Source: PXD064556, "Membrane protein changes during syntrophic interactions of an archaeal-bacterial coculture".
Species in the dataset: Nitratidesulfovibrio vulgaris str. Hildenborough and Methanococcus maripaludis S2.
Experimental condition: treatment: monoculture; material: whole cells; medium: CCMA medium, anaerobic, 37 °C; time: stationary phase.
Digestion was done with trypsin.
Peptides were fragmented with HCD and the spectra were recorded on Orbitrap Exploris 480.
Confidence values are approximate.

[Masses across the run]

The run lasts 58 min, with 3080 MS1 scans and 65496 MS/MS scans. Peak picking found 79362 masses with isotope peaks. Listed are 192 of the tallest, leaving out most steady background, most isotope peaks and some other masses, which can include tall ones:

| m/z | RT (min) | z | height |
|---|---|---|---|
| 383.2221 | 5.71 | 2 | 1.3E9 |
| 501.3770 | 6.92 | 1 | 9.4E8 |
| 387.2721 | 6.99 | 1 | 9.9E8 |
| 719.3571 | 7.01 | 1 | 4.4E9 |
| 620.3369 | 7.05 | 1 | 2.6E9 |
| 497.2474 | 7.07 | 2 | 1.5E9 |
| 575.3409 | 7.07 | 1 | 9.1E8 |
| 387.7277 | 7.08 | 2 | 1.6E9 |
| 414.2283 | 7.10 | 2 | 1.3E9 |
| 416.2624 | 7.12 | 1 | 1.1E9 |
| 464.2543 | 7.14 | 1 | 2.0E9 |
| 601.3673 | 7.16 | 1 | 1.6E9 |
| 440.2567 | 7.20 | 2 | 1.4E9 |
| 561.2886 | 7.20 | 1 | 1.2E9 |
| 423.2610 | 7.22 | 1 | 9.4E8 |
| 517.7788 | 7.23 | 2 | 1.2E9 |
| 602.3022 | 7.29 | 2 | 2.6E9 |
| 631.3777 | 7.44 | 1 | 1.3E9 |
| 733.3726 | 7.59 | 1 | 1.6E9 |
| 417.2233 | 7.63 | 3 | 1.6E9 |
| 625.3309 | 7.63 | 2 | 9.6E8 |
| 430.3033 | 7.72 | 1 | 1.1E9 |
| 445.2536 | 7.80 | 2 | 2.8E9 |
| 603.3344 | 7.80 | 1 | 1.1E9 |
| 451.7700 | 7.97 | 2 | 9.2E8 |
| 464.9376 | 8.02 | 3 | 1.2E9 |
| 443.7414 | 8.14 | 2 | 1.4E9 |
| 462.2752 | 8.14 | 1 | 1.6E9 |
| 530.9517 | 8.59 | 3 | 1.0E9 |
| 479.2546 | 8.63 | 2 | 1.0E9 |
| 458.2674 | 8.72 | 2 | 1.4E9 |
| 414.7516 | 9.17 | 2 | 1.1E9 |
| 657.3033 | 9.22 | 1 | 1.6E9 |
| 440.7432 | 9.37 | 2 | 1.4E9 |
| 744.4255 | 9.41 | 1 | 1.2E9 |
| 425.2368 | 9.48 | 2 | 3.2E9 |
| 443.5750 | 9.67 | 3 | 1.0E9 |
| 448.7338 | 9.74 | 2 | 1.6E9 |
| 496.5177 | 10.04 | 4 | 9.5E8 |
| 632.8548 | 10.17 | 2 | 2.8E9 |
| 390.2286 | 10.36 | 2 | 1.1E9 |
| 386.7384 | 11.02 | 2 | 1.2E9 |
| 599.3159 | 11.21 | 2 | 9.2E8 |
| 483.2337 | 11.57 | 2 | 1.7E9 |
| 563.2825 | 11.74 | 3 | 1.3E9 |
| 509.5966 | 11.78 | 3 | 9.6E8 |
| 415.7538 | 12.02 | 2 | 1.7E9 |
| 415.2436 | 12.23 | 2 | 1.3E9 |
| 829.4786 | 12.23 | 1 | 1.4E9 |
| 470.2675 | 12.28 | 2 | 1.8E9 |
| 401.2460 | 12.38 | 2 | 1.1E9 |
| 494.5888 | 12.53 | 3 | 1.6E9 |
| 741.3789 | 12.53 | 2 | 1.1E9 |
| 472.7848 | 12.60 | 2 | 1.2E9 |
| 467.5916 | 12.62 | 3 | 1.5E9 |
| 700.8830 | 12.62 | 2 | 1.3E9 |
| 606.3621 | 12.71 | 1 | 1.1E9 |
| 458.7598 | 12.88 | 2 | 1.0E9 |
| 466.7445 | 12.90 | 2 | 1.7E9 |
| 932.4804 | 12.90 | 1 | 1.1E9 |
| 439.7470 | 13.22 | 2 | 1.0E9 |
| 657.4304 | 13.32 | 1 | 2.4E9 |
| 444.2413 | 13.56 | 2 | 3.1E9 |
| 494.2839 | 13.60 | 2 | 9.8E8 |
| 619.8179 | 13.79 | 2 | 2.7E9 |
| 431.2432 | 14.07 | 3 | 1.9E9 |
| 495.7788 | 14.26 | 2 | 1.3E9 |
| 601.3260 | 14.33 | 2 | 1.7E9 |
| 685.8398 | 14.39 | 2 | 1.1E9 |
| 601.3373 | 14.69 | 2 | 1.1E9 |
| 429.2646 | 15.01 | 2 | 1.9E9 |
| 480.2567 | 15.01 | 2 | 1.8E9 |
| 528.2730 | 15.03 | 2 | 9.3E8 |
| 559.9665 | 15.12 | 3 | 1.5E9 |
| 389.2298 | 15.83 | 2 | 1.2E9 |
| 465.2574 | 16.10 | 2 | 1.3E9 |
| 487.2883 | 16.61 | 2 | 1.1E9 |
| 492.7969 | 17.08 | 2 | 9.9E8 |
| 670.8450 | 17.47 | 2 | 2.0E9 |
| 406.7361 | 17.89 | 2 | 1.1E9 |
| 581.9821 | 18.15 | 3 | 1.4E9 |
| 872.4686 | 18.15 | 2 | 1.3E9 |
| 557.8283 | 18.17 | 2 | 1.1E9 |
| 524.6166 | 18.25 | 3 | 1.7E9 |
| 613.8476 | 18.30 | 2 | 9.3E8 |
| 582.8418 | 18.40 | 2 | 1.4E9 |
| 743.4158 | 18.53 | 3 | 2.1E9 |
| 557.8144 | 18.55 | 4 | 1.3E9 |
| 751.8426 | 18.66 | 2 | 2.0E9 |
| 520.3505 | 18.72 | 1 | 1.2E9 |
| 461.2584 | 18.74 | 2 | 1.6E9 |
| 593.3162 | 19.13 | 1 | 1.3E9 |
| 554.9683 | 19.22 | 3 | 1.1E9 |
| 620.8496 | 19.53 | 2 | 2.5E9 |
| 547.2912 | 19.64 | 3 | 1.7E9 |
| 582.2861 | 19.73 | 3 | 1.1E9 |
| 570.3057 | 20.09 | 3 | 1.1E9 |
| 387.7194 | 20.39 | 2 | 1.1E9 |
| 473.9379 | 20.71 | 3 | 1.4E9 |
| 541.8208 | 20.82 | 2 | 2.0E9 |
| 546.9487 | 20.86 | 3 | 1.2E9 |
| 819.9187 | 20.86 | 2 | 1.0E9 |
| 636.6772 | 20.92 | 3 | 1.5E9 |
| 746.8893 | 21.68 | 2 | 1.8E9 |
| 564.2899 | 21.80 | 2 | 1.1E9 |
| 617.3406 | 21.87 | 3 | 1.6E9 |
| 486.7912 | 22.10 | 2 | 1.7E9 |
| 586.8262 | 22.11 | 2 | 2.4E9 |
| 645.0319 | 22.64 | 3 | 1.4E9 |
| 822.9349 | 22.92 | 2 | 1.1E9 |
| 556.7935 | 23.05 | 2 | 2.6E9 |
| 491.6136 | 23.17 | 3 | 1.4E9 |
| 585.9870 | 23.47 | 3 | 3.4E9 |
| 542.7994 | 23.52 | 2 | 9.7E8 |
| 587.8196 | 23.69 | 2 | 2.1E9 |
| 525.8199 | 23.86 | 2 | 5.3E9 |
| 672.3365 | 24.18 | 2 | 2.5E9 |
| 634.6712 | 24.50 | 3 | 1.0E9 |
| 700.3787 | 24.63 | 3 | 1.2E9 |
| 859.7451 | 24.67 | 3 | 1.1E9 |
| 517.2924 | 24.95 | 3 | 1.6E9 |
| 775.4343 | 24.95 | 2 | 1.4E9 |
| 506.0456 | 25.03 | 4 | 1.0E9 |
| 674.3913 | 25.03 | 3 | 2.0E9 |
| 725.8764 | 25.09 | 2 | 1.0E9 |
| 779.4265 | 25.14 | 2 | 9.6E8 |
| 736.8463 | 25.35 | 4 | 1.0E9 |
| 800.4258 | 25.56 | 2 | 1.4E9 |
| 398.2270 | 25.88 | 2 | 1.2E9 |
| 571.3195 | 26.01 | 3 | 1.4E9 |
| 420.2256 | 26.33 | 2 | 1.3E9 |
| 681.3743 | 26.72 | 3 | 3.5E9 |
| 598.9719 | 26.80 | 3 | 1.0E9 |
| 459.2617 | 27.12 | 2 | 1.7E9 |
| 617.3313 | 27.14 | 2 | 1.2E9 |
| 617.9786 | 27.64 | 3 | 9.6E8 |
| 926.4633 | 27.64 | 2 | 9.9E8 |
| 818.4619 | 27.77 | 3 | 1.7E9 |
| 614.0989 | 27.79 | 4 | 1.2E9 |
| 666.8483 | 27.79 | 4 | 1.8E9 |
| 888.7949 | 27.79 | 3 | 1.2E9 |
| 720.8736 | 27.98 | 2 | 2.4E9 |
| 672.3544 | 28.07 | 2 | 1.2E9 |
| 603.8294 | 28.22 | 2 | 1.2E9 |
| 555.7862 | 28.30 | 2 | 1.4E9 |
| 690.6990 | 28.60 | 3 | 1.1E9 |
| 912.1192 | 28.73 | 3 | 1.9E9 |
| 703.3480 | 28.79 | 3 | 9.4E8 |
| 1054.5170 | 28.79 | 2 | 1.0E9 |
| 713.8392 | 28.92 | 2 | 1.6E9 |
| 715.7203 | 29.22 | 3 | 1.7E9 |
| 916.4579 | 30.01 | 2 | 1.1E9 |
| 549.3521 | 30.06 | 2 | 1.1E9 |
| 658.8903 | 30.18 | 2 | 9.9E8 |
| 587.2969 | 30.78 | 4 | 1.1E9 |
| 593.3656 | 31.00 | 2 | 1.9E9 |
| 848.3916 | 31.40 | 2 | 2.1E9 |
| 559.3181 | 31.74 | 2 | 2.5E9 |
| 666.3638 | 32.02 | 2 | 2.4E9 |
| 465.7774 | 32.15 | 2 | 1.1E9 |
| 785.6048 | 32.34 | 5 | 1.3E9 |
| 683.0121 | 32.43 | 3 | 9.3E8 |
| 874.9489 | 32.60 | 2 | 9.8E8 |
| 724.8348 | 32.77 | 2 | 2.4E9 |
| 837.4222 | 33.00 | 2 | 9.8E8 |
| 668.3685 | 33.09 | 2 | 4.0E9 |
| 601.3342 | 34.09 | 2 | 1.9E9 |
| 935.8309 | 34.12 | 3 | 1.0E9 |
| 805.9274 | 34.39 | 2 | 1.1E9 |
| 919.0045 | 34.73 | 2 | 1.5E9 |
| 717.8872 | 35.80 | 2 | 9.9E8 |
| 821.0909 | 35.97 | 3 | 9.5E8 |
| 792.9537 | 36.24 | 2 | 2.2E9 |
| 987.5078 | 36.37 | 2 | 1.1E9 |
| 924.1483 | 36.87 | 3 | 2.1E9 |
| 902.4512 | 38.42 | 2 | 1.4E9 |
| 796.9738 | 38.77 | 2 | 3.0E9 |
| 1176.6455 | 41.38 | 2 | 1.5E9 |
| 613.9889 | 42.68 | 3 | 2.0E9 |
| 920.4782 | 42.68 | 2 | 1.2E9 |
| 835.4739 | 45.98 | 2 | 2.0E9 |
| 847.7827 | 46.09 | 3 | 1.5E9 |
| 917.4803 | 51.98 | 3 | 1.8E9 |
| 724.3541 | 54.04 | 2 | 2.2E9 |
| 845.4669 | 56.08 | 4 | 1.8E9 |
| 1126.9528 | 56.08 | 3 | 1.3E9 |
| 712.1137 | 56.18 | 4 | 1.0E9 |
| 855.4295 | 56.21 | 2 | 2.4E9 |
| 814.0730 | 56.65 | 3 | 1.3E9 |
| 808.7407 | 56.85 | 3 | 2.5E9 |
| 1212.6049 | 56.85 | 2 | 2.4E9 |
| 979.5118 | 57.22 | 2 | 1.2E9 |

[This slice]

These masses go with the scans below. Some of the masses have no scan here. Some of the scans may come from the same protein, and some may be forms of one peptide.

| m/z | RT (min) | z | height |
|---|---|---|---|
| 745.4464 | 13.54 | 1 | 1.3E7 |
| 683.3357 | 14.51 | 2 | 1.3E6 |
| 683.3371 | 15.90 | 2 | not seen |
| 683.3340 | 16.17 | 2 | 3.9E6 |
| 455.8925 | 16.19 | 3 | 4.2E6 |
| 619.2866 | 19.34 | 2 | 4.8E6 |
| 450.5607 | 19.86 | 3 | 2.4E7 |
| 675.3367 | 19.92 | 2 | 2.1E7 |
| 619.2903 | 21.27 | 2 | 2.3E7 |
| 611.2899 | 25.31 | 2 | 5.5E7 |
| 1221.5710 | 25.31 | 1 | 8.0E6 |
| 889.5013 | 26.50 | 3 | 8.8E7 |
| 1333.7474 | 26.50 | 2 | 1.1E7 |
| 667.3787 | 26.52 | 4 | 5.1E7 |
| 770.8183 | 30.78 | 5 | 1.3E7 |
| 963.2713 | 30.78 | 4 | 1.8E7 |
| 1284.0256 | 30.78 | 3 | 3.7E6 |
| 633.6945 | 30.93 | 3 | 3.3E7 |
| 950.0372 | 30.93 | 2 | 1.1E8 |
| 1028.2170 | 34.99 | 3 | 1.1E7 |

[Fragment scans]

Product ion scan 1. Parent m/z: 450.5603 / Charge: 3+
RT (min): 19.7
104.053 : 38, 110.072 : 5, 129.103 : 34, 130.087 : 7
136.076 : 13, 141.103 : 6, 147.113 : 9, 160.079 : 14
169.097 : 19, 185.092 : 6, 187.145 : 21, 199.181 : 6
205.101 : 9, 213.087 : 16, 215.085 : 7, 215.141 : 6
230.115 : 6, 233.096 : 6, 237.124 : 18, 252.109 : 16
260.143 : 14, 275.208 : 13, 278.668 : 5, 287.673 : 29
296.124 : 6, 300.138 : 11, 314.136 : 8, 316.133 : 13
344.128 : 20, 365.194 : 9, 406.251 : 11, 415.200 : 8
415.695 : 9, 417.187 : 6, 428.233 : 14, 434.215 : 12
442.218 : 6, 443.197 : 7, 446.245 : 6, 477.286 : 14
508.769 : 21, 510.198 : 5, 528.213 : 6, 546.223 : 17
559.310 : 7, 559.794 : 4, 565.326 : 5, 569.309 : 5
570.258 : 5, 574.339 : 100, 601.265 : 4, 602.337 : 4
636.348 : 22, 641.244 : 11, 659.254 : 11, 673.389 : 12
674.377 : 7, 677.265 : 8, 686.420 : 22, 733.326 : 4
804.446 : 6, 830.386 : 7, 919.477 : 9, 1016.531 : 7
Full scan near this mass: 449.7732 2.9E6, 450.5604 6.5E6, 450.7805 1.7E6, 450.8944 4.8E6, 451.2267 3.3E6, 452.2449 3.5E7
Match: MTTPDMVPAMKK, secure
Protein: Phosphoenolpyruvate synthase (ppsA, Q6LY97)
Peak labels:
- y5, 574.339
- M immonium, 104.053
- y1-H2O, 129.103
- y5^2+, 287.673
- y9^2+, 508.769
- int PDM, 344.128
- int PA, 169.097
- b5, 546.223
- int PD, 213.087
- y4, 477.286
- int MK, 260.143
- int PAMK, 428.233
- b3-H2O, 316.133
- y2, 275.208
- int PAM, 300.138
- y3, 406.251
- b6-H2O, 659.254
- y1, 147.113
- a2, 205.101
- y8, 919.477
- b6, 677.265
- int TPD, 314.136
- y9, 1016.531
- int PDMV, 443.197
- y1-NH3, 130.087
- b2-H2O, 215.085
- int PA-CO, 141.103
- b2, 233.096
- y7, 804.446
- int TPD-H2O, 296.124
- b5-H2O, 528.213
- int PD-CO, 185.092

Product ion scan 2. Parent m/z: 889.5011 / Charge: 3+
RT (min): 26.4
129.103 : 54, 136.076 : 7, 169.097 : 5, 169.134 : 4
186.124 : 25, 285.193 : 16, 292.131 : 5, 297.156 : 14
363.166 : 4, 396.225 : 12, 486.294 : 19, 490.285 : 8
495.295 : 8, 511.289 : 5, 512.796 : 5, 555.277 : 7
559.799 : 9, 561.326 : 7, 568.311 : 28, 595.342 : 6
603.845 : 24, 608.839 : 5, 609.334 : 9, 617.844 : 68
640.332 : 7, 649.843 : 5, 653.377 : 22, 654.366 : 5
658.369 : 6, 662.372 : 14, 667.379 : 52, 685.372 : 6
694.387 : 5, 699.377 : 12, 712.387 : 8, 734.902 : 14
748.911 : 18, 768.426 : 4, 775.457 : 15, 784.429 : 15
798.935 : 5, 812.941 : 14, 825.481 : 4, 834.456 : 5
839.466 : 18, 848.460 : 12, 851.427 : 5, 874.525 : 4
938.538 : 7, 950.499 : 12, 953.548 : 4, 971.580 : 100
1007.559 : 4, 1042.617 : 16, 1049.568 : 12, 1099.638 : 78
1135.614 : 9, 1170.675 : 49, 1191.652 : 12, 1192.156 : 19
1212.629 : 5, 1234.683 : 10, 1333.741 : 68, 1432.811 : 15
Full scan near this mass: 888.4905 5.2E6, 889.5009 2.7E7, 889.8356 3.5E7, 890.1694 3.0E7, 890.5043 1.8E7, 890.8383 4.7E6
Match: VGKPEEKAPAQVVYAGAPVITATEIK, secure
Protein: Phosphoenolpyruvate synthase (ppsA, Q6LY97)
Peak labels:
- y9, 971.580
- y11, 1099.638
- b12^2+, 617.844
- b13, 1333.741
- a2, 129.103
- b13^2+, 667.379
- y12, 1170.675
- b11^2+, 568.311
- int GK, 186.124
- y9^2+, 486.294
- y23^2+ M+1, 1192.156
- b8, 839.466
- b14^2+, 748.911
- b3, 285.193
- y10, 1042.617
- y14, 1432.811
- b15^2+, 784.429
- y7, 775.457
- y6, 662.372
- b16^2+, 812.941
- int PAQ, 297.156
- int PAQV, 396.225
- b17^2+, 848.460
- y23^2+, 1191.652
- b12, 1234.683
- b11, 1135.614
- b11-NH3^2+, 559.799
- b12-NH3^2+, 609.334
- y4, 490.285
- int PAQVV, 495.295
- int PEEKA, 555.277
- Y immonium, 136.076
- y5, 561.326
- b6, 640.332
- b13-H2O^2+, 658.369
- b12-H2O^2+, 608.839
- int AP, 169.097
- int YAG, 292.131
- b5, 511.289
- b10, 1007.559
- y8, 874.525
- b7, 768.426
- int YAGA, 363.166

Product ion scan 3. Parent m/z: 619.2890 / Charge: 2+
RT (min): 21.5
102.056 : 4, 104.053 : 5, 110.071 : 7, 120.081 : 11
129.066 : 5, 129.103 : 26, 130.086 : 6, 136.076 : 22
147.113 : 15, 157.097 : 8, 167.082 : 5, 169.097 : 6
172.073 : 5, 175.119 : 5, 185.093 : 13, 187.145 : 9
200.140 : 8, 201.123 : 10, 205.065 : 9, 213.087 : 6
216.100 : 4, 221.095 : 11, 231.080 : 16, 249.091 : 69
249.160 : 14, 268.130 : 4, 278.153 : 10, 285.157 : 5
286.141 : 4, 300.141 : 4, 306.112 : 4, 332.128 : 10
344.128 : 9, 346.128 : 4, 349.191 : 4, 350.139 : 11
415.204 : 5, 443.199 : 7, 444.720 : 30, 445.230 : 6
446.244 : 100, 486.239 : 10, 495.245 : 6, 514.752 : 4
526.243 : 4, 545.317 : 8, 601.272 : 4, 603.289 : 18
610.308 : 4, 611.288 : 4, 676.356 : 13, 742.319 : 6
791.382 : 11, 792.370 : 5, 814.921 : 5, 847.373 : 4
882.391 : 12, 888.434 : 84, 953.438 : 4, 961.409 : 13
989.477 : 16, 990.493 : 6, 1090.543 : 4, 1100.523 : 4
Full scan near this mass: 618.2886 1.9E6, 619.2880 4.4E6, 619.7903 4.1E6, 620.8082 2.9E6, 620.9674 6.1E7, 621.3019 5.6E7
Match: M(+15.99)TTPDMVPAMK, secure
Protein: Phosphoenolpyruvate synthase (ppsA, Q6LY97)
Peak labels:
- y4, 446.244
- y8, 888.434
- b2, 249.091
- y8^2+, 444.720
- y1-H2O, 129.103
- b2-H2O, 231.080
- y9, 989.477
- y1, 147.113
- y6, 676.356
- b2-CH4SO, 185.093
- b3, 350.139
- y7, 791.382
- a2, 221.095
- y9-H2O^2+, 486.239
- b3-H2O, 332.128
- y2, 278.153
- int PDM, 344.128
- y5, 545.317
- int PDMV, 443.199
- int PD, 213.087
- y9^2+, 495.245
- int PA, 169.097
- y1-NH3, 130.086
- M immonium, 104.053
- int PDMVPA, 611.288
- b3-CH4SO, 286.141
- y3, 349.191
- int PAM, 300.141

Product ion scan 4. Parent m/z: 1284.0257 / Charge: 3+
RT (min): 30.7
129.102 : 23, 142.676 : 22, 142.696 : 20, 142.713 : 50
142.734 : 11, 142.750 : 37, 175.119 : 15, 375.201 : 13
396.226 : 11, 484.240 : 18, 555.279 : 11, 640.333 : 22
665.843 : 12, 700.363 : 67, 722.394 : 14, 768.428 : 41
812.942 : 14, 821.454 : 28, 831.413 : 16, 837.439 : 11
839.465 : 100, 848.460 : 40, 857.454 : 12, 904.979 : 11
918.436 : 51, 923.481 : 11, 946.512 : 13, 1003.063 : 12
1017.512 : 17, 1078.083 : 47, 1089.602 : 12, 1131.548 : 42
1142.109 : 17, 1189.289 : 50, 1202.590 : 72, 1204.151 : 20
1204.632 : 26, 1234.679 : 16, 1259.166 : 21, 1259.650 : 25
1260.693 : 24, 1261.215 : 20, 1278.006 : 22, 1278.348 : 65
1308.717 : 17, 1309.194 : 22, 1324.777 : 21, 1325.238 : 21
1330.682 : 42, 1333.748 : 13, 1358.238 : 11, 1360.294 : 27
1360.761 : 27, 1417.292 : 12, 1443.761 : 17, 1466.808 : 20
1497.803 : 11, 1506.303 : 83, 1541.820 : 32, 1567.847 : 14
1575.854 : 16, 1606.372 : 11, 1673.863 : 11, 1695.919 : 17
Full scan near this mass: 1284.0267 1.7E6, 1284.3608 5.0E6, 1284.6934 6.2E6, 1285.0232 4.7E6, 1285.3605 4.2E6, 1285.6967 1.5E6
Against scan 2, the neutral mass is about 1183.57 Da heavier. Shared peaks include scan 2's b6, b7, b8, b12, b13, b16^2+ and b17^2+. Moved by the same mass, divided by the ion's charge: scan 2's y4 to 1673.863 (y15 here), y9^2+ to 1078.083 (y20^2+ here).
Match: VGKPEEKAPAQVVYAGAPVITATEIKANVSMPEVAER, secure
Protein: Phosphoenolpyruvate synthase (ppsA, Q6LY97)
Peak labels:
- b8, 839.465
- y29^2+, 1506.303
- y11, 1202.590
- y6, 700.363
- prec-NH3^3+, 1278.348
- y8, 918.436
- y34^3+, 1189.289
- y20^2+, 1078.083
- y12, 1330.682
- y10, 1131.548
- b7, 768.428
- b17^2+, 848.460
- y30^2+, 1541.820
- b8-H2O, 821.454
- b25^2+, 1260.693
- a2, 129.102
- b6, 640.333
- prec-H2O^3+, 1278.006
- y24^2+, 1259.166
- b29^2+, 1466.808
- b24^2+, 1204.151
- int KPEE, 484.240
- y9, 1017.512
- y22^2+, 1142.109
- b17, 1695.919
- y13, 1443.761
- b12, 1234.679
- y7, 831.413
- b31^2+, 1575.854
- y1, 175.119
- y13^2+, 722.394
- b16^2+, 812.942
- b15, 1567.847
- b13, 1333.748
- b19^2+, 946.512
- y3, 375.201
- b20^2+, 1003.063
- y12^2+, 665.843
- b28^2+, 1417.292
- y29-NH3^2+, 1497.803
- y26^2+, 1358.238
- y17^2+, 923.481
- y15, 1673.863
- y15^2+, 837.439
- int PEEKA, 555.279
- int PAQV, 396.226

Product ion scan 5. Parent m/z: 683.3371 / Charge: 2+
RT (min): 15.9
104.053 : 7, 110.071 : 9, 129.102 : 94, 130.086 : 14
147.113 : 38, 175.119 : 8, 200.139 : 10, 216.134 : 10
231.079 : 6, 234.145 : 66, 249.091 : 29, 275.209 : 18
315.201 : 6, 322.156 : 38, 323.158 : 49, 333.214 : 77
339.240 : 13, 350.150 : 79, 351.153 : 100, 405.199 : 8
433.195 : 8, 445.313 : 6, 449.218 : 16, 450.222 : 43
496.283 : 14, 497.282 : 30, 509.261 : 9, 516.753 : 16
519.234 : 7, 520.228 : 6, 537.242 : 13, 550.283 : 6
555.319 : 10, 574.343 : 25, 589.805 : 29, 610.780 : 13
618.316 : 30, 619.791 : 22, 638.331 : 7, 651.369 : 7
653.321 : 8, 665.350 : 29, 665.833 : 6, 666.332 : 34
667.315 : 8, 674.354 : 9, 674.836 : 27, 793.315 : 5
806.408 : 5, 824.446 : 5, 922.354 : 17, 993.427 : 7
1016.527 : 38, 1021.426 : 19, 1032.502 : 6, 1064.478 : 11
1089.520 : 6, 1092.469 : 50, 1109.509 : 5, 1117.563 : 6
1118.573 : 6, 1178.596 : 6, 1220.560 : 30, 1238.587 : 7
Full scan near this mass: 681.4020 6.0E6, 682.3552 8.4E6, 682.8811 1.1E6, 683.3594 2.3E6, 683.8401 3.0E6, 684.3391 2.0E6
Relative to scan 1, this peptide measures about 16.00 Da heavier. Shared peaks include that scan's y1, y2, y5 and y9. Moved by the same mass: scan 1's b2 to 249.091.
Match: M(+15.99)TTPDMVPAMKK, probable
Protein: Phosphoenolpyruvate synthase (ppsA, Q6LY97)
Peak labels:
- y1-H2O, 129.102
- y1, 147.113
- y9, 1016.527
- b2, 249.091
- y5, 574.343
- y2, 275.209
- y1-NH3, 130.086
- M immonium, 104.053
- b2-H2O, 231.079
- y10-H2O^2+, 550.283

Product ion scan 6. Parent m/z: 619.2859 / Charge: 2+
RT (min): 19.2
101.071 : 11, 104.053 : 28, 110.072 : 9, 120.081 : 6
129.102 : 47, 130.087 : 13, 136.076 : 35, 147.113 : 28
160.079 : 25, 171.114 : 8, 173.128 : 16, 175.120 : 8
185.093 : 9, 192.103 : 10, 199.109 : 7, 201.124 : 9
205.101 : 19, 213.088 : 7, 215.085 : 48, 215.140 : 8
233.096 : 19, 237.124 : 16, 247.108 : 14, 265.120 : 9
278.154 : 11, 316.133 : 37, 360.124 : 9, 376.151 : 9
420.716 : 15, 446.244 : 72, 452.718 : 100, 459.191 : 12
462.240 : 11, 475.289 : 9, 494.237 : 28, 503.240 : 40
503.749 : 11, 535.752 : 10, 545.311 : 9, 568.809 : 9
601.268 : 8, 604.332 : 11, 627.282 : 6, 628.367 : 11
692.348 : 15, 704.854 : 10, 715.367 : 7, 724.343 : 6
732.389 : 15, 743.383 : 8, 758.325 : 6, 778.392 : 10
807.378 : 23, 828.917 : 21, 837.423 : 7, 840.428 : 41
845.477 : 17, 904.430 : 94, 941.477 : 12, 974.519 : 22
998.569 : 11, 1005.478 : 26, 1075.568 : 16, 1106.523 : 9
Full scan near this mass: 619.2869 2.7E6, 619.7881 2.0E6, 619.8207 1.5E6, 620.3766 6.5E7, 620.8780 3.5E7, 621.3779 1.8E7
Same precursor as scan 3, but 2 min earlier. A modification may sit on another residue here, which would move the fragments between the two sites. Recurring here: scan 3's y1, y2, y4 and y5.
Match: MTTPDM(+15.99)VPAMK, secure
Protein: Phosphoenolpyruvate synthase (ppsA, Q6LY97)
Peak labels:
- y8^2+, 452.718
- y8, 904.430
- y4, 446.244
- b2-H2O, 215.085
- y1-H2O, 129.102
- y8-CH4SO, 840.428
- y9^2+, 503.240
- b3-H2O, 316.133
- y9-H2O^2+, 494.237
- M immonium, 104.053
- y1, 147.113
- y9, 1005.478
- y7, 807.378
- a2, 205.101
- b2, 233.096
- y6, 692.348
- y8-CH4SO^2+, 420.716
- y1-NH3, 130.087
- int PDM(+15.99)V, 459.191
- y9-CH4SO, 941.477
- y2, 278.154
- y5, 545.311
- y10, 1106.523
- int PD-CO, 185.093
- int PDM(+15.99), 360.124
- int TP-CO, 171.114
- int TP, 199.109
- int PD, 213.088
- int PDM(+15.99)VPA, 627.282
Likely co-fragmented peptide: YTELQESLQK (2+), giving b2 265.120, y4 475.289, y5 604.332, y6 732.389, y7 845.477, y8 974.519, y9 1075.568

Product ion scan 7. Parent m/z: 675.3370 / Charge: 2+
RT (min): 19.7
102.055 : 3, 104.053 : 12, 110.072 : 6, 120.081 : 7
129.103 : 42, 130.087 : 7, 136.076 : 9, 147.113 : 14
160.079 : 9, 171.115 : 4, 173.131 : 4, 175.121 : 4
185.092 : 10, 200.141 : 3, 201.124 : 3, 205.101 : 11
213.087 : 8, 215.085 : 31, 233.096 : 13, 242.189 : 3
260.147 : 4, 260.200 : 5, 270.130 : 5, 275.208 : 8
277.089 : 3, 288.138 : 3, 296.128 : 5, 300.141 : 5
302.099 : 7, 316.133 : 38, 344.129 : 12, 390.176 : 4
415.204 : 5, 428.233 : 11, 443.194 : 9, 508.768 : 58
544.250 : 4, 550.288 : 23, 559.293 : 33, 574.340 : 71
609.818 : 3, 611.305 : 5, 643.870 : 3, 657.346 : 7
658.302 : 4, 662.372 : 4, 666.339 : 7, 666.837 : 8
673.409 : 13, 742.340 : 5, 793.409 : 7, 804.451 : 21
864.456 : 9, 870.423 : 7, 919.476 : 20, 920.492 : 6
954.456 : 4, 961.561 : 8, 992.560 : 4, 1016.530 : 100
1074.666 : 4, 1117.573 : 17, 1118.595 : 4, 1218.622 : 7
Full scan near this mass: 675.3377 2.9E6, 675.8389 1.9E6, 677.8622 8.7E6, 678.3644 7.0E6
Same neutral mass as scan 1, at another charge and at about the same time. Shared peaks include scan 1's b2, y1, y2, y5, y7, y8, y9 and y9^2+.
Match: MTTPDMVPAMKK, secure
Protein: Phosphoenolpyruvate synthase (ppsA, Q6LY97)
Peak labels:
- y9, 1016.530
- y5, 574.340
- y9^2+, 508.768
- y1-H2O, 129.103
- b3-H2O, 316.133
- y10^2+, 559.293
- b2-H2O, 215.085
- y10-H2O^2+, 550.288
- y7, 804.451
- y8, 919.476
- y10, 1117.573
- y1, 147.113
- b2, 233.096
- y6, 673.409
- M immonium, 104.053
- int PDM, 344.129
- int PAMK, 428.233
- a2, 205.101
- int PD-CO, 185.092
- int PDMV, 443.194
- int PD, 213.087
- y2, 275.208
- y1-NH3, 130.087
- y11, 1218.622
- y11^2+, 609.818

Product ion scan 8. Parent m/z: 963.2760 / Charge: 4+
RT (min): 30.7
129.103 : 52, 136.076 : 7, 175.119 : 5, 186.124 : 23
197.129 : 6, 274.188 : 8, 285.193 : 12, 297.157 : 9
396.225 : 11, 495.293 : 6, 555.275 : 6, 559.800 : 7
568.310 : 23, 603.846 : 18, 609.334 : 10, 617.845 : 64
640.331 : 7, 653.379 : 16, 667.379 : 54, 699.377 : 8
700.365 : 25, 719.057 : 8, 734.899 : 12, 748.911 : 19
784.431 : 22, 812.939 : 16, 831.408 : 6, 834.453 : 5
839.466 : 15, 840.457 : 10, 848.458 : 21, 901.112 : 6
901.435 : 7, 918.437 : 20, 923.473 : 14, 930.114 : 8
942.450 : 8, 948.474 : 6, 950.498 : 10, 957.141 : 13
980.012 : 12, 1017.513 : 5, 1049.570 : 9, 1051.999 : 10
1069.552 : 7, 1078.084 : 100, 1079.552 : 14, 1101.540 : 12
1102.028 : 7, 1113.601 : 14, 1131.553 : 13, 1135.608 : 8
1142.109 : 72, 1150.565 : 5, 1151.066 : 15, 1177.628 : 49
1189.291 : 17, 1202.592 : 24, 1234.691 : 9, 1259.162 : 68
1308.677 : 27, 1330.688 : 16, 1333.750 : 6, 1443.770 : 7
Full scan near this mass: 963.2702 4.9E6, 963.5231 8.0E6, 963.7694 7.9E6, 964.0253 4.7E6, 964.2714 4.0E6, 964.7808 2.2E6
Same neutral mass as scan 4, in a different charge state and at about the same time. Shared peaks include scan 4's y11, y12, y13, y17^2+, y20^2+, y22^2+, y24^2+ and y34^3+.
Match: VGKPEEKAPAQVVYAGAPVITATEIKANVSMPEVAER, probable
Protein: Phosphoenolpyruvate synthase (ppsA, Q6LY97)
Peak labels:
- y20^2+, 1078.084
- y22^2+, 1142.109
- y24^2+, 1259.162
- b12^2+, 617.845
- b13^2+, 667.379
- a2, 129.103
- y23^2+, 1177.628
- y25^2+, 1308.677
- y6, 700.365
- y11, 1202.592
- int GK, 186.124
- b11^2+, 568.310
- b15^2+, 784.431
- b17^2+, 848.458
- y8, 918.437
- b14^2+, 748.911
- y34^3+, 1189.291
- b16^2+, 812.939
- y12, 1330.688
- b8, 839.466
- y21^2+, 1113.601
- y17^2+, 923.473
- y10, 1131.553
- b3, 285.193
- y18^2+, 980.012
- int PAQV, 396.225
- b12-NH3^2+, 609.334
- int PAQ, 297.157
- b12, 1234.691
- b11, 1135.608
- y20^3+, 719.057
- y13, 1443.770
- b6, 640.331
- Y immonium, 136.076
- b11-NH3^2+, 559.800
- y20-NH3^2+, 1069.552
- b13, 1333.750
- int PAQVV, 495.293
- y7, 831.408
- int PV, 197.129
- y1, 175.119
- y9, 1017.513

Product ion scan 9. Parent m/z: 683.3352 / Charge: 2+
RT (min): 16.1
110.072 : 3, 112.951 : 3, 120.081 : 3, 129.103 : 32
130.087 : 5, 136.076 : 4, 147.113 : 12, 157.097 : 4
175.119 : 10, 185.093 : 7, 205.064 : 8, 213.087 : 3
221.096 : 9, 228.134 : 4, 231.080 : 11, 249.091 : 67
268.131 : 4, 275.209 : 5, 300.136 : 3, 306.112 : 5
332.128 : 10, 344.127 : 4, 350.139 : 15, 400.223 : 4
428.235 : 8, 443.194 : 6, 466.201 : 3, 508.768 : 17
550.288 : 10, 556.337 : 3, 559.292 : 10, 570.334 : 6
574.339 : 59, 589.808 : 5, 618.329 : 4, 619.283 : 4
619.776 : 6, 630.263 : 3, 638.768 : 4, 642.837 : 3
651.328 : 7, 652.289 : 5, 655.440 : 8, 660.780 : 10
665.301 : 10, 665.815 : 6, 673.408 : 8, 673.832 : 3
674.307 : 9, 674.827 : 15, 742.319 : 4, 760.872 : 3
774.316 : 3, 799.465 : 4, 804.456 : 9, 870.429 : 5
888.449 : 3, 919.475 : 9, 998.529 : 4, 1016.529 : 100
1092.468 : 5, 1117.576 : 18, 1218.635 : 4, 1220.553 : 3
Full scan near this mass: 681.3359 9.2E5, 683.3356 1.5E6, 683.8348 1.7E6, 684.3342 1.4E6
The same precursor as scan 5 and at about the same time. Shared peaks include that scan's b2, y1, y2, y5 and y9.
Match: M(+15.99)TTPDMVPAMKK, secure
Protein: Phosphoenolpyruvate synthase (ppsA, Q6LY97)
Peak labels:
- y9, 1016.529
- b2, 249.091
- y5, 574.339
- y1-H2O, 129.103
- y10, 1117.576
- y9^2+, 508.768
- b3, 350.139
- prec-NH3^2+, 674.827
- y1, 147.113
- b2-H2O, 231.080
- y10^2+, 559.292
- b3-H2O, 332.128
- y10-H2O^2+, 550.288
- a2, 221.096
- y7, 804.456
- y8, 919.475
- int PAMK, 428.235
- y6, 673.408
- b2-CH4SO, 185.093
- int PDMV, 443.194
- y2, 275.209
- y1-NH3, 130.087
- int PDM, 344.127
- y11, 1218.635
- int PD, 213.087
- int PAM, 300.136
- b7-H2O, 774.316

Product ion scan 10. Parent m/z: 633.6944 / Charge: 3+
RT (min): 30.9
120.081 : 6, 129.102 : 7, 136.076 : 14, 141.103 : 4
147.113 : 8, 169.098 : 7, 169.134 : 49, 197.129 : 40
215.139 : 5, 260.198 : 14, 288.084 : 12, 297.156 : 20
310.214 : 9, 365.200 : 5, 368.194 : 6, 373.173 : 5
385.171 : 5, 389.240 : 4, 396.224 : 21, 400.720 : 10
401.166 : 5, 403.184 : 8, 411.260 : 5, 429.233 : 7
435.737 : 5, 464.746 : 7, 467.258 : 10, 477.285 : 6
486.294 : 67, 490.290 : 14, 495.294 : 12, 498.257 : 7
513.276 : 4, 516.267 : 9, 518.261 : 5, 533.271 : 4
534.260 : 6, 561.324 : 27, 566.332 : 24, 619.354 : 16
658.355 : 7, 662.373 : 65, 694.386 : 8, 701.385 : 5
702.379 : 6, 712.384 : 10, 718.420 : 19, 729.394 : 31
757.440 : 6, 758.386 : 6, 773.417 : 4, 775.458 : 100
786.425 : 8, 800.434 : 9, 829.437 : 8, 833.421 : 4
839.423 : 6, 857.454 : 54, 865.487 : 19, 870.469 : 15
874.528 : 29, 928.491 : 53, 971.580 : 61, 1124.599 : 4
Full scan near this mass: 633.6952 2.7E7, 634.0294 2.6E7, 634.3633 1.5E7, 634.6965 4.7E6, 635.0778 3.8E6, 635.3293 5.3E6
Relative to scan 2, the neutral mass is about 767.42 Da lighter. Shared peaks include scan 2's y4, y5, y6, y7, y8, y9 and y9^2+. Shifted by that mass: scan 2's b11 to 368.194 (b4 here), b12 to 467.258 (b5 here), b13 to 566.332 (b6 here).
Match: APAQVVYAGAPVITATEIK, probable
Protein: Phosphoenolpyruvate synthase (ppsA, Q6LY97)
Peak labels:
- y7, 775.458
- y9^2+, 486.294
- y6, 662.373
- y9, 971.580
- b9, 857.454
- b10, 928.491
- int PV-CO, 169.134
- int PV, 197.129
- b7, 729.394
- y8, 874.528
- y5, 561.324
- b6, 566.332
- int PAQV, 396.224
- int PAQ, 297.156
- y4, 490.290
- y2, 260.198
- Y immonium, 136.076
- int PAQVV, 495.294
- b5, 467.258
- b8, 800.434
- int PVI, 310.214
- int TATE, 403.184
- y1, 147.113
- b2, 169.098
- int PAQVVY, 658.355
- y1-H2O, 129.102
- b4, 368.194
- y7-H2O, 757.440
- y9-H2O^2+, 477.285
- int PVIT, 411.260
- int IT, 215.139
- y3, 389.240
- a2, 141.103

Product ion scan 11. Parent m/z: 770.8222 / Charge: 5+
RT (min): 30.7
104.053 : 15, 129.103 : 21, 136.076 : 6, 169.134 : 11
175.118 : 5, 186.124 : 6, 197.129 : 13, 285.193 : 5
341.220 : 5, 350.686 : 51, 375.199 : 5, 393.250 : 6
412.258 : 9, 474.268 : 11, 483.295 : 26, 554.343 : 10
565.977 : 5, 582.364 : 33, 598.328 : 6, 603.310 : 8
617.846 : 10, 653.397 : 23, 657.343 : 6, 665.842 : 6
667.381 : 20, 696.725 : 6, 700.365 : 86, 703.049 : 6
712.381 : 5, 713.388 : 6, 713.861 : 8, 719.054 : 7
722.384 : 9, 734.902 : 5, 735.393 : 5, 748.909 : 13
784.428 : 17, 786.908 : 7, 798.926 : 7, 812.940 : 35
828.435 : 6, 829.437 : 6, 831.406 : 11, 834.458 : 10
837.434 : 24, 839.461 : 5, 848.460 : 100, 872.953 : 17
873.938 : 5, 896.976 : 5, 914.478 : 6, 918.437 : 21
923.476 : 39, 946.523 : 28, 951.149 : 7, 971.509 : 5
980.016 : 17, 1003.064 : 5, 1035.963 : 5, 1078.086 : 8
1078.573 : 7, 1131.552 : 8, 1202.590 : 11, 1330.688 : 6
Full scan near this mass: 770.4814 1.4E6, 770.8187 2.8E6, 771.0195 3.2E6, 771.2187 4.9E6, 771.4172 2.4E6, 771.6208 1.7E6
Same neutral mass as scan 8, in a different charge state and at about the same time. Shared peaks include that scan's y8, y10, y11, y12, y17^2+, y18^2+, y20^2+ and y20^3+.
Match: VGKPEEKAPAQVVYAGAPVITATEIKANVSMPEVAER, probable
Protein: Phosphoenolpyruvate synthase (ppsA, Q6LY97)
Peak labels:
- b17^2+, 848.460
- y6, 700.365
- y6^2+, 350.686
- y17^2+, 923.476
- b16^2+, 812.940
- b19^2+, 946.523
- y15^2+, 837.434
- a2, 129.103
- y8, 918.437
- b13^2+, 667.381
- y16^2+, 872.953
- b15^2+, 784.428
- y18^2+, 980.016
- M immonium, 104.053
- b14^2+, 748.909
- int PV, 197.129
- y4, 474.268
- int PV-CO, 169.134
- y7, 831.406
- y11, 1202.590
- b12^2+, 617.846
- y13^2+, 722.384
- y10, 1131.552
- y5, 603.310
- y20^2+, 1078.086
- y14^2+, 786.908
- y20^3+, 719.054
- y13-H2O^2+, 713.388
- y17-H2O^2+, 914.478
- Y immonium, 136.076
- y12^2+, 665.842
- int GK, 186.124
- b18^3+, 598.328
- y15-H2O^2+, 828.435
- y12, 1330.688
- b20^2+, 1003.064
- b17^3+, 565.977
- b8, 839.461
- y1, 175.118
- y3, 375.199
- y18-NH3^2+, 971.509
- b3, 285.193

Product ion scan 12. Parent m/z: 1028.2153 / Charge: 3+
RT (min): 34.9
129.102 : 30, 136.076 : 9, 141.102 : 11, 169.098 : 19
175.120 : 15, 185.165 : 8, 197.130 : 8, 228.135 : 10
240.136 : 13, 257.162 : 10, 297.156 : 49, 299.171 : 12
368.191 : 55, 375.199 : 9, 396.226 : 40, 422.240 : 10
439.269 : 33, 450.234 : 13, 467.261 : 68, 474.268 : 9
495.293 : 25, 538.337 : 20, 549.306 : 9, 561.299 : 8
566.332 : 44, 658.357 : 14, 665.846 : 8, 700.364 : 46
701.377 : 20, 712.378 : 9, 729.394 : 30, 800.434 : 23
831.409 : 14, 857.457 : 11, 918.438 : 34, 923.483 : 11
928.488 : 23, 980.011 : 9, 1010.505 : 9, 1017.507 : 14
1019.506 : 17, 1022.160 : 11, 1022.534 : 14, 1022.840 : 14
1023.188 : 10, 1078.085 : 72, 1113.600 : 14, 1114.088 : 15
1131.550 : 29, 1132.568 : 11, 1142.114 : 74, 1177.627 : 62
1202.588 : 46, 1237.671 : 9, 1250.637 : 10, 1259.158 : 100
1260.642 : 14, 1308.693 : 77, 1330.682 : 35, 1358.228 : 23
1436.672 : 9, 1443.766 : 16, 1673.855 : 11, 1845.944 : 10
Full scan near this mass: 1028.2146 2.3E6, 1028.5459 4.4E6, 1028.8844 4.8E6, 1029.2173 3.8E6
Against scan 4, this peptide measures about 767.43 Da lighter. The peaks in common include that scan's y12^2+, y13, y15, y17^2+, y20^2+, y22^2+, y24^2+ and y26^2+. Moved by the same mass: that scan's b15 to 800.434 (b8 here), b17 to 928.488 (b10 here).
Match: APAQVVYAGAPVITATEIKANVSMPEVAER, secure
Protein: Phosphoenolpyruvate synthase (ppsA, Q6LY97)
Peak labels:
- y24^2+, 1259.158
- y25^2+, 1308.693
- y22^2+, 1142.114
- y20^2+, 1078.085
- b5, 467.261
- y23^2+, 1177.627
- b4, 368.191
- int PAQ, 297.156
- y6, 700.364
- y11, 1202.588
- b6, 566.332
- int PAQV, 396.226
- y12, 1330.682
- y8, 918.438
- a5, 439.269
- b7, 729.394
- y10, 1131.550
- int PAQVV, 495.293
- y26^2+, 1358.228
- b8, 800.434
- b10, 928.488
- a6, 538.337
- b2, 169.098
- y13, 1443.766
- y1, 175.120
- prec-NH3^3+, 1022.534
- y7, 831.409
- y21^2+, 1113.600
- int PAQVVY, 658.357
- y9, 1017.507
- b3, 240.136
- b5-NH3, 450.234
- int AQV, 299.171
- a2, 141.102
- y17^2+, 923.483
- b9, 857.457
- y15, 1673.855
- int QV, 228.135
- y17, 1845.944
- y24-NH3^2+, 1250.637
- y3, 375.199
- y18^2+, 980.011
- y4, 474.268
- b6-NH3, 549.306
- Y immonium, 136.076
- b7-NH3, 712.378
- y12^2+, 665.846
- int PV, 197.130

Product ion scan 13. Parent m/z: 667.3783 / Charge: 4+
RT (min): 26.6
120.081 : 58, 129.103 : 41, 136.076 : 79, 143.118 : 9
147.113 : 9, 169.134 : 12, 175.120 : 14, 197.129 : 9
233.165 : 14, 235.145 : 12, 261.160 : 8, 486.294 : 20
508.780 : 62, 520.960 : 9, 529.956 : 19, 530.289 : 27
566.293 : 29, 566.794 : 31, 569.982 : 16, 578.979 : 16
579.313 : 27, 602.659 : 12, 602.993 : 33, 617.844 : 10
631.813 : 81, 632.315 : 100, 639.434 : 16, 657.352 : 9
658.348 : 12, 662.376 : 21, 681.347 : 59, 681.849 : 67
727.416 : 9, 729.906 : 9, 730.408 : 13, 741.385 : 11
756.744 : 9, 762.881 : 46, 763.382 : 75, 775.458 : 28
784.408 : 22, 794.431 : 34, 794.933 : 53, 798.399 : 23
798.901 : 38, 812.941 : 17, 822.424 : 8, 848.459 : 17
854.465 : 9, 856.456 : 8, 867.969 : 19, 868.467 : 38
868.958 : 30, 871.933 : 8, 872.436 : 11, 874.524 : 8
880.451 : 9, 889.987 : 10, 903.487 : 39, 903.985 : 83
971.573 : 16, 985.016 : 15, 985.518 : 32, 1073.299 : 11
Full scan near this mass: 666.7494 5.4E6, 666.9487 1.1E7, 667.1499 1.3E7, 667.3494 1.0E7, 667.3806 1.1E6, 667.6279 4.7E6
Same neutral mass as scan 2, at another charge and at about the same time. Recurring here: that scan's b12^2+, b16^2+, b17^2+, y6, y7, y8, y9 and y9^2+.
Match: VGKPEEKAPAQVVYAGAPVITATEIK, probable
Protein: Phosphoenolpyruvate synthase (ppsA, Q6LY97)
Peak labels:
- Y immonium, 136.076
- a2, 129.103
- y7, 775.458
- y6, 662.376
- y9^2+, 486.294
- b17^2+, 848.459
- b16^2+, 812.941
- y9, 971.573
- b12^2+, 617.844
- y1, 147.113
- y8, 874.524

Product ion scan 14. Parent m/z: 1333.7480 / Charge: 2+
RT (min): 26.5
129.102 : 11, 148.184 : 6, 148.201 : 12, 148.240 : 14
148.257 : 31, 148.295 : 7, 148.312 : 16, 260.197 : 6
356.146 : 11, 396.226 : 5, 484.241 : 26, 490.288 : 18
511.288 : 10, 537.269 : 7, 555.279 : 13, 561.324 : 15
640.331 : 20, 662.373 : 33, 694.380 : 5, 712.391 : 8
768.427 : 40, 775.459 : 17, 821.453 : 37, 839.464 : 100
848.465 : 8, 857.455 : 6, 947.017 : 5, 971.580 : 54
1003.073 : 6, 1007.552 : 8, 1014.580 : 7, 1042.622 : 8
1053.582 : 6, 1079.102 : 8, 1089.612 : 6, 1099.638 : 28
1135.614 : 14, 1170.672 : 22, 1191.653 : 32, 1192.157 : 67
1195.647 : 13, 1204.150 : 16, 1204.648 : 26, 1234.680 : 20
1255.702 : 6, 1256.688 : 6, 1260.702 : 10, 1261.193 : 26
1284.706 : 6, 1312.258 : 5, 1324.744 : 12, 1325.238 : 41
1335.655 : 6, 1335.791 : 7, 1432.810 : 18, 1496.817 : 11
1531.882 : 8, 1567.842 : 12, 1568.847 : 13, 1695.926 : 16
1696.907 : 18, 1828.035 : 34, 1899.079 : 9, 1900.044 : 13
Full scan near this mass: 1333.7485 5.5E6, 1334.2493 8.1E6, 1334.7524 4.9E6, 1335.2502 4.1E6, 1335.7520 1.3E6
The same neutral mass as scan 2, in a different charge state and at about the same time. The peaks in common include that scan's y6, y7, y9, y10, y11, y12, y14 and y23^2+.
Match: VGKPEEKAPAQVVYAGAPVITATEIK, secure
Protein: Phosphoenolpyruvate synthase (ppsA, Q6LY97)
Peak labels:
- b8, 839.464
- y23^2+ M+1, 1192.157
- y9, 971.580
- prec-NH3^2+, 1325.238
- b7, 768.427
- b8-H2O, 821.453
- y18, 1828.035
- y6, 662.373
- y23^2+, 1191.653
- y11, 1099.638
- b24^2+ M+1, 1204.648
- int KPEE, 484.241
- b25^2+ M+1, 1261.193
- y12, 1170.672
- b12, 1234.680
- b6, 640.331
- y4, 490.288
- y14, 1432.810
- y7, 775.459
- b17, 1695.926
- b24^2+, 1204.150
- y5, 561.324
- b11, 1135.614
- b24-NH3^2+, 1195.647
- int PEEKA, 555.279
- b15 M+1, 1568.847
- b15, 1567.842
- prec-H2O^2+, 1324.744
- a2, 129.102
- b14, 1496.817
- int PEE, 356.146
- b25^2+, 1260.702
- b5, 511.288
- y19, 1899.079
- y10, 1042.622
- b17^2+, 848.465
- b10, 1007.552
- y15, 1531.882
- y24^2+, 1255.702
- y2, 260.197
- b20^2+, 1003.073
- b21^2+, 1053.582
- int PAQV, 396.226

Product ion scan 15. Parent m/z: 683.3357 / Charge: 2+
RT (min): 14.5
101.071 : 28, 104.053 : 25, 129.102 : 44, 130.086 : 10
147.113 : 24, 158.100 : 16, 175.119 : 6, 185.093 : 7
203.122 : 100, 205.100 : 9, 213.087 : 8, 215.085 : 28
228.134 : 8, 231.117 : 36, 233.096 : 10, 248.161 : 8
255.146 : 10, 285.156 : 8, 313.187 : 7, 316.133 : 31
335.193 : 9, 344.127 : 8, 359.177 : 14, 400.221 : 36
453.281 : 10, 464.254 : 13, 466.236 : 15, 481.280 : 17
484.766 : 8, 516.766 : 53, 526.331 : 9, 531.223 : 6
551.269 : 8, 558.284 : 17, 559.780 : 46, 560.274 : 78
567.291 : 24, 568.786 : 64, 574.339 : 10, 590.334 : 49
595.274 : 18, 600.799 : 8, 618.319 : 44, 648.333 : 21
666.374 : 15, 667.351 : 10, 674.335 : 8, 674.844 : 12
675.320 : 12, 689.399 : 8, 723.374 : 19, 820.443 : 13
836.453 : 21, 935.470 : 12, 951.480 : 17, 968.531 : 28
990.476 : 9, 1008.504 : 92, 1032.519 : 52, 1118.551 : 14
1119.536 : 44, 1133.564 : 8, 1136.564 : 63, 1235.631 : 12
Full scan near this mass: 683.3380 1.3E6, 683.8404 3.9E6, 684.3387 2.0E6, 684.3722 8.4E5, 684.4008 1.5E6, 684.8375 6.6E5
Against scan 7, this peptide measures about 16.00 Da heavier. Shared peaks include scan 7's b2 and y1. Moved by the same mass: scan 7's y5 to 590.334, y6 to 689.399, y7 to 820.443, y8 to 935.470, y9 to 1032.519.
Match: MTTPDMVPAM(+15.99)KK, secure
Protein: Phosphoenolpyruvate synthase (ppsA, Q6LY97)
Peak labels:
- y9^2+, 516.766
- y9, 1032.519
- y5, 590.334
- y1-H2O, 129.102
- b3-H2O, 316.133
- y9-CH4SO, 968.531
- b2-H2O, 215.085
- M immonium, 104.053
- y10^2+, 567.291
- y1, 147.113
- y10-H2O^2+, 558.284
- y7, 820.443
- y8, 935.470
- y1-NH3, 130.086
- b2, 233.096
- a2, 205.100
- y10, 1133.564
- int PDM, 344.127
- y9-CH4SO^2+, 484.766
- prec-H2O^2+, 674.335
- y6, 689.399

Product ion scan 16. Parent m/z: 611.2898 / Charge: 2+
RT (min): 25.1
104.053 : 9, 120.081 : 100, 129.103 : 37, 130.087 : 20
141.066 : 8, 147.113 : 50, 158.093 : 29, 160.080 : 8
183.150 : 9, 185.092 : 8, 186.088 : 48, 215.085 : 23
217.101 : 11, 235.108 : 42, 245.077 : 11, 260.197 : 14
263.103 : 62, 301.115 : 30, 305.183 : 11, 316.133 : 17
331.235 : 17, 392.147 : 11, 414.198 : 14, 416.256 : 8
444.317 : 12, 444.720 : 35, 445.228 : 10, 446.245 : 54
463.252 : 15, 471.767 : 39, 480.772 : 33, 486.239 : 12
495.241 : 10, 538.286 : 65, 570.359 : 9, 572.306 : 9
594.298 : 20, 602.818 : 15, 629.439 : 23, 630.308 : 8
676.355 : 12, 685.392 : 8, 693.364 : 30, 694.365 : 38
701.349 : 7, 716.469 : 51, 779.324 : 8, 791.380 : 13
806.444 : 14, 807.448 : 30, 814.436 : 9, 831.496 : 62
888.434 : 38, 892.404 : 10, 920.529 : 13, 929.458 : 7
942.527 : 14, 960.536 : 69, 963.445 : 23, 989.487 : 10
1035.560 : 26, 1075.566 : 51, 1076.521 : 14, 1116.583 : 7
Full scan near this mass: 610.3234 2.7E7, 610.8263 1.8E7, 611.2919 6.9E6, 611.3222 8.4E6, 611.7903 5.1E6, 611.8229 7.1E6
Relative to scan 6, the neutral mass is about 15.99 Da lighter. Shared peaks include that scan's y1 and y4. Moved by the same mass, divided by the ion's charge: scan 6's y6 to 676.355, y7 to 791.380, y8 to 888.434, y8^2+ to 444.720, y9 to 989.487.
Match: MTTPDMVPAMK, secure
Protein: Phosphoenolpyruvate synthase (ppsA, Q6LY97)
Peak labels:
- y4, 446.245
- y1, 147.113
- y8, 888.434
- y1-H2O, 129.103
- y8^2+, 444.720
- b2-H2O, 215.085
- y1-NH3, 130.087
- b3-H2O, 316.133
- y7, 791.380
- y6, 676.355
- y9-H2O^2+, 486.239
- y9^2+, 495.241
- y9, 989.487
- M immonium, 104.053
Likely co-fragmented peptide: NADLIVMGTTGK (2+), giving b2 186.088, b3 301.115, y3 305.183, b4 414.198, y5 463.252, y7 693.364, y8 806.444

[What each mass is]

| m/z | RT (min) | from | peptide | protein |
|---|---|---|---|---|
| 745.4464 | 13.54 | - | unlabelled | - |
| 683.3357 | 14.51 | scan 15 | MTTPDMVPAM(+15.99)KK | ppsA |
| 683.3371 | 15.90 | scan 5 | M(+15.99)TTPDMVPAMKK | ppsA |
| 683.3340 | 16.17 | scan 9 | M(+15.99)TTPDMVPAMKK | ppsA |
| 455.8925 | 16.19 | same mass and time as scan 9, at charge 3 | M(+15.99)TTPDMVPAMKK | ppsA |
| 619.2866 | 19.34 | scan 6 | MTTPDM(+15.99)VPAMK | ppsA |
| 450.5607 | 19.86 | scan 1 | MTTPDMVPAMKK | ppsA |
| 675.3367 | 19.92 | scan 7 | MTTPDMVPAMKK | ppsA |
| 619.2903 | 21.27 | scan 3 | M(+15.99)TTPDMVPAMK | ppsA |
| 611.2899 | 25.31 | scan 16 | MTTPDMVPAMK | ppsA |
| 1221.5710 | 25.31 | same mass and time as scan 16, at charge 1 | MTTPDMVPAMK | ppsA |
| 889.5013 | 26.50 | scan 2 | VGKPEEKAPAQVVYAGAPVITATEIK | ppsA |
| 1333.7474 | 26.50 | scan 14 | VGKPEEKAPAQVVYAGAPVITATEIK | ppsA |
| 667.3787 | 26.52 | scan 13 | VGKPEEKAPAQVVYAGAPVITATEIK | ppsA |
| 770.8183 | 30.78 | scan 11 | VGKPEEKAPAQVVYAGAPVITATEIKANVSMPEVAER | ppsA |
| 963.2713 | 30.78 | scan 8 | VGKPEEKAPAQVVYAGAPVITATEIKANVSMPEVAER | ppsA |
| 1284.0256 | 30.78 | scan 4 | VGKPEEKAPAQVVYAGAPVITATEIKANVSMPEVAER | ppsA |
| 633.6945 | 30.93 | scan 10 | APAQVVYAGAPVITATEIK | ppsA |
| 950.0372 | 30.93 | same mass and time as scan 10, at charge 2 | APAQVVYAGAPVITATEIK | ppsA |
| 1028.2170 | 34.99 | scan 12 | APAQVVYAGAPVITATEIKANVSMPEVAER | ppsA |

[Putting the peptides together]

- Scans 1, 2, 3, 4, 5, 6, 7, 8, 9, 10, 11, 12, 13, 14, 15 and 16: 6 peptides of Phosphoenolpyruvate synthase (ppsA, Q6LY97). These scans cover residues 374-385 and 442-478 of its 758 residues.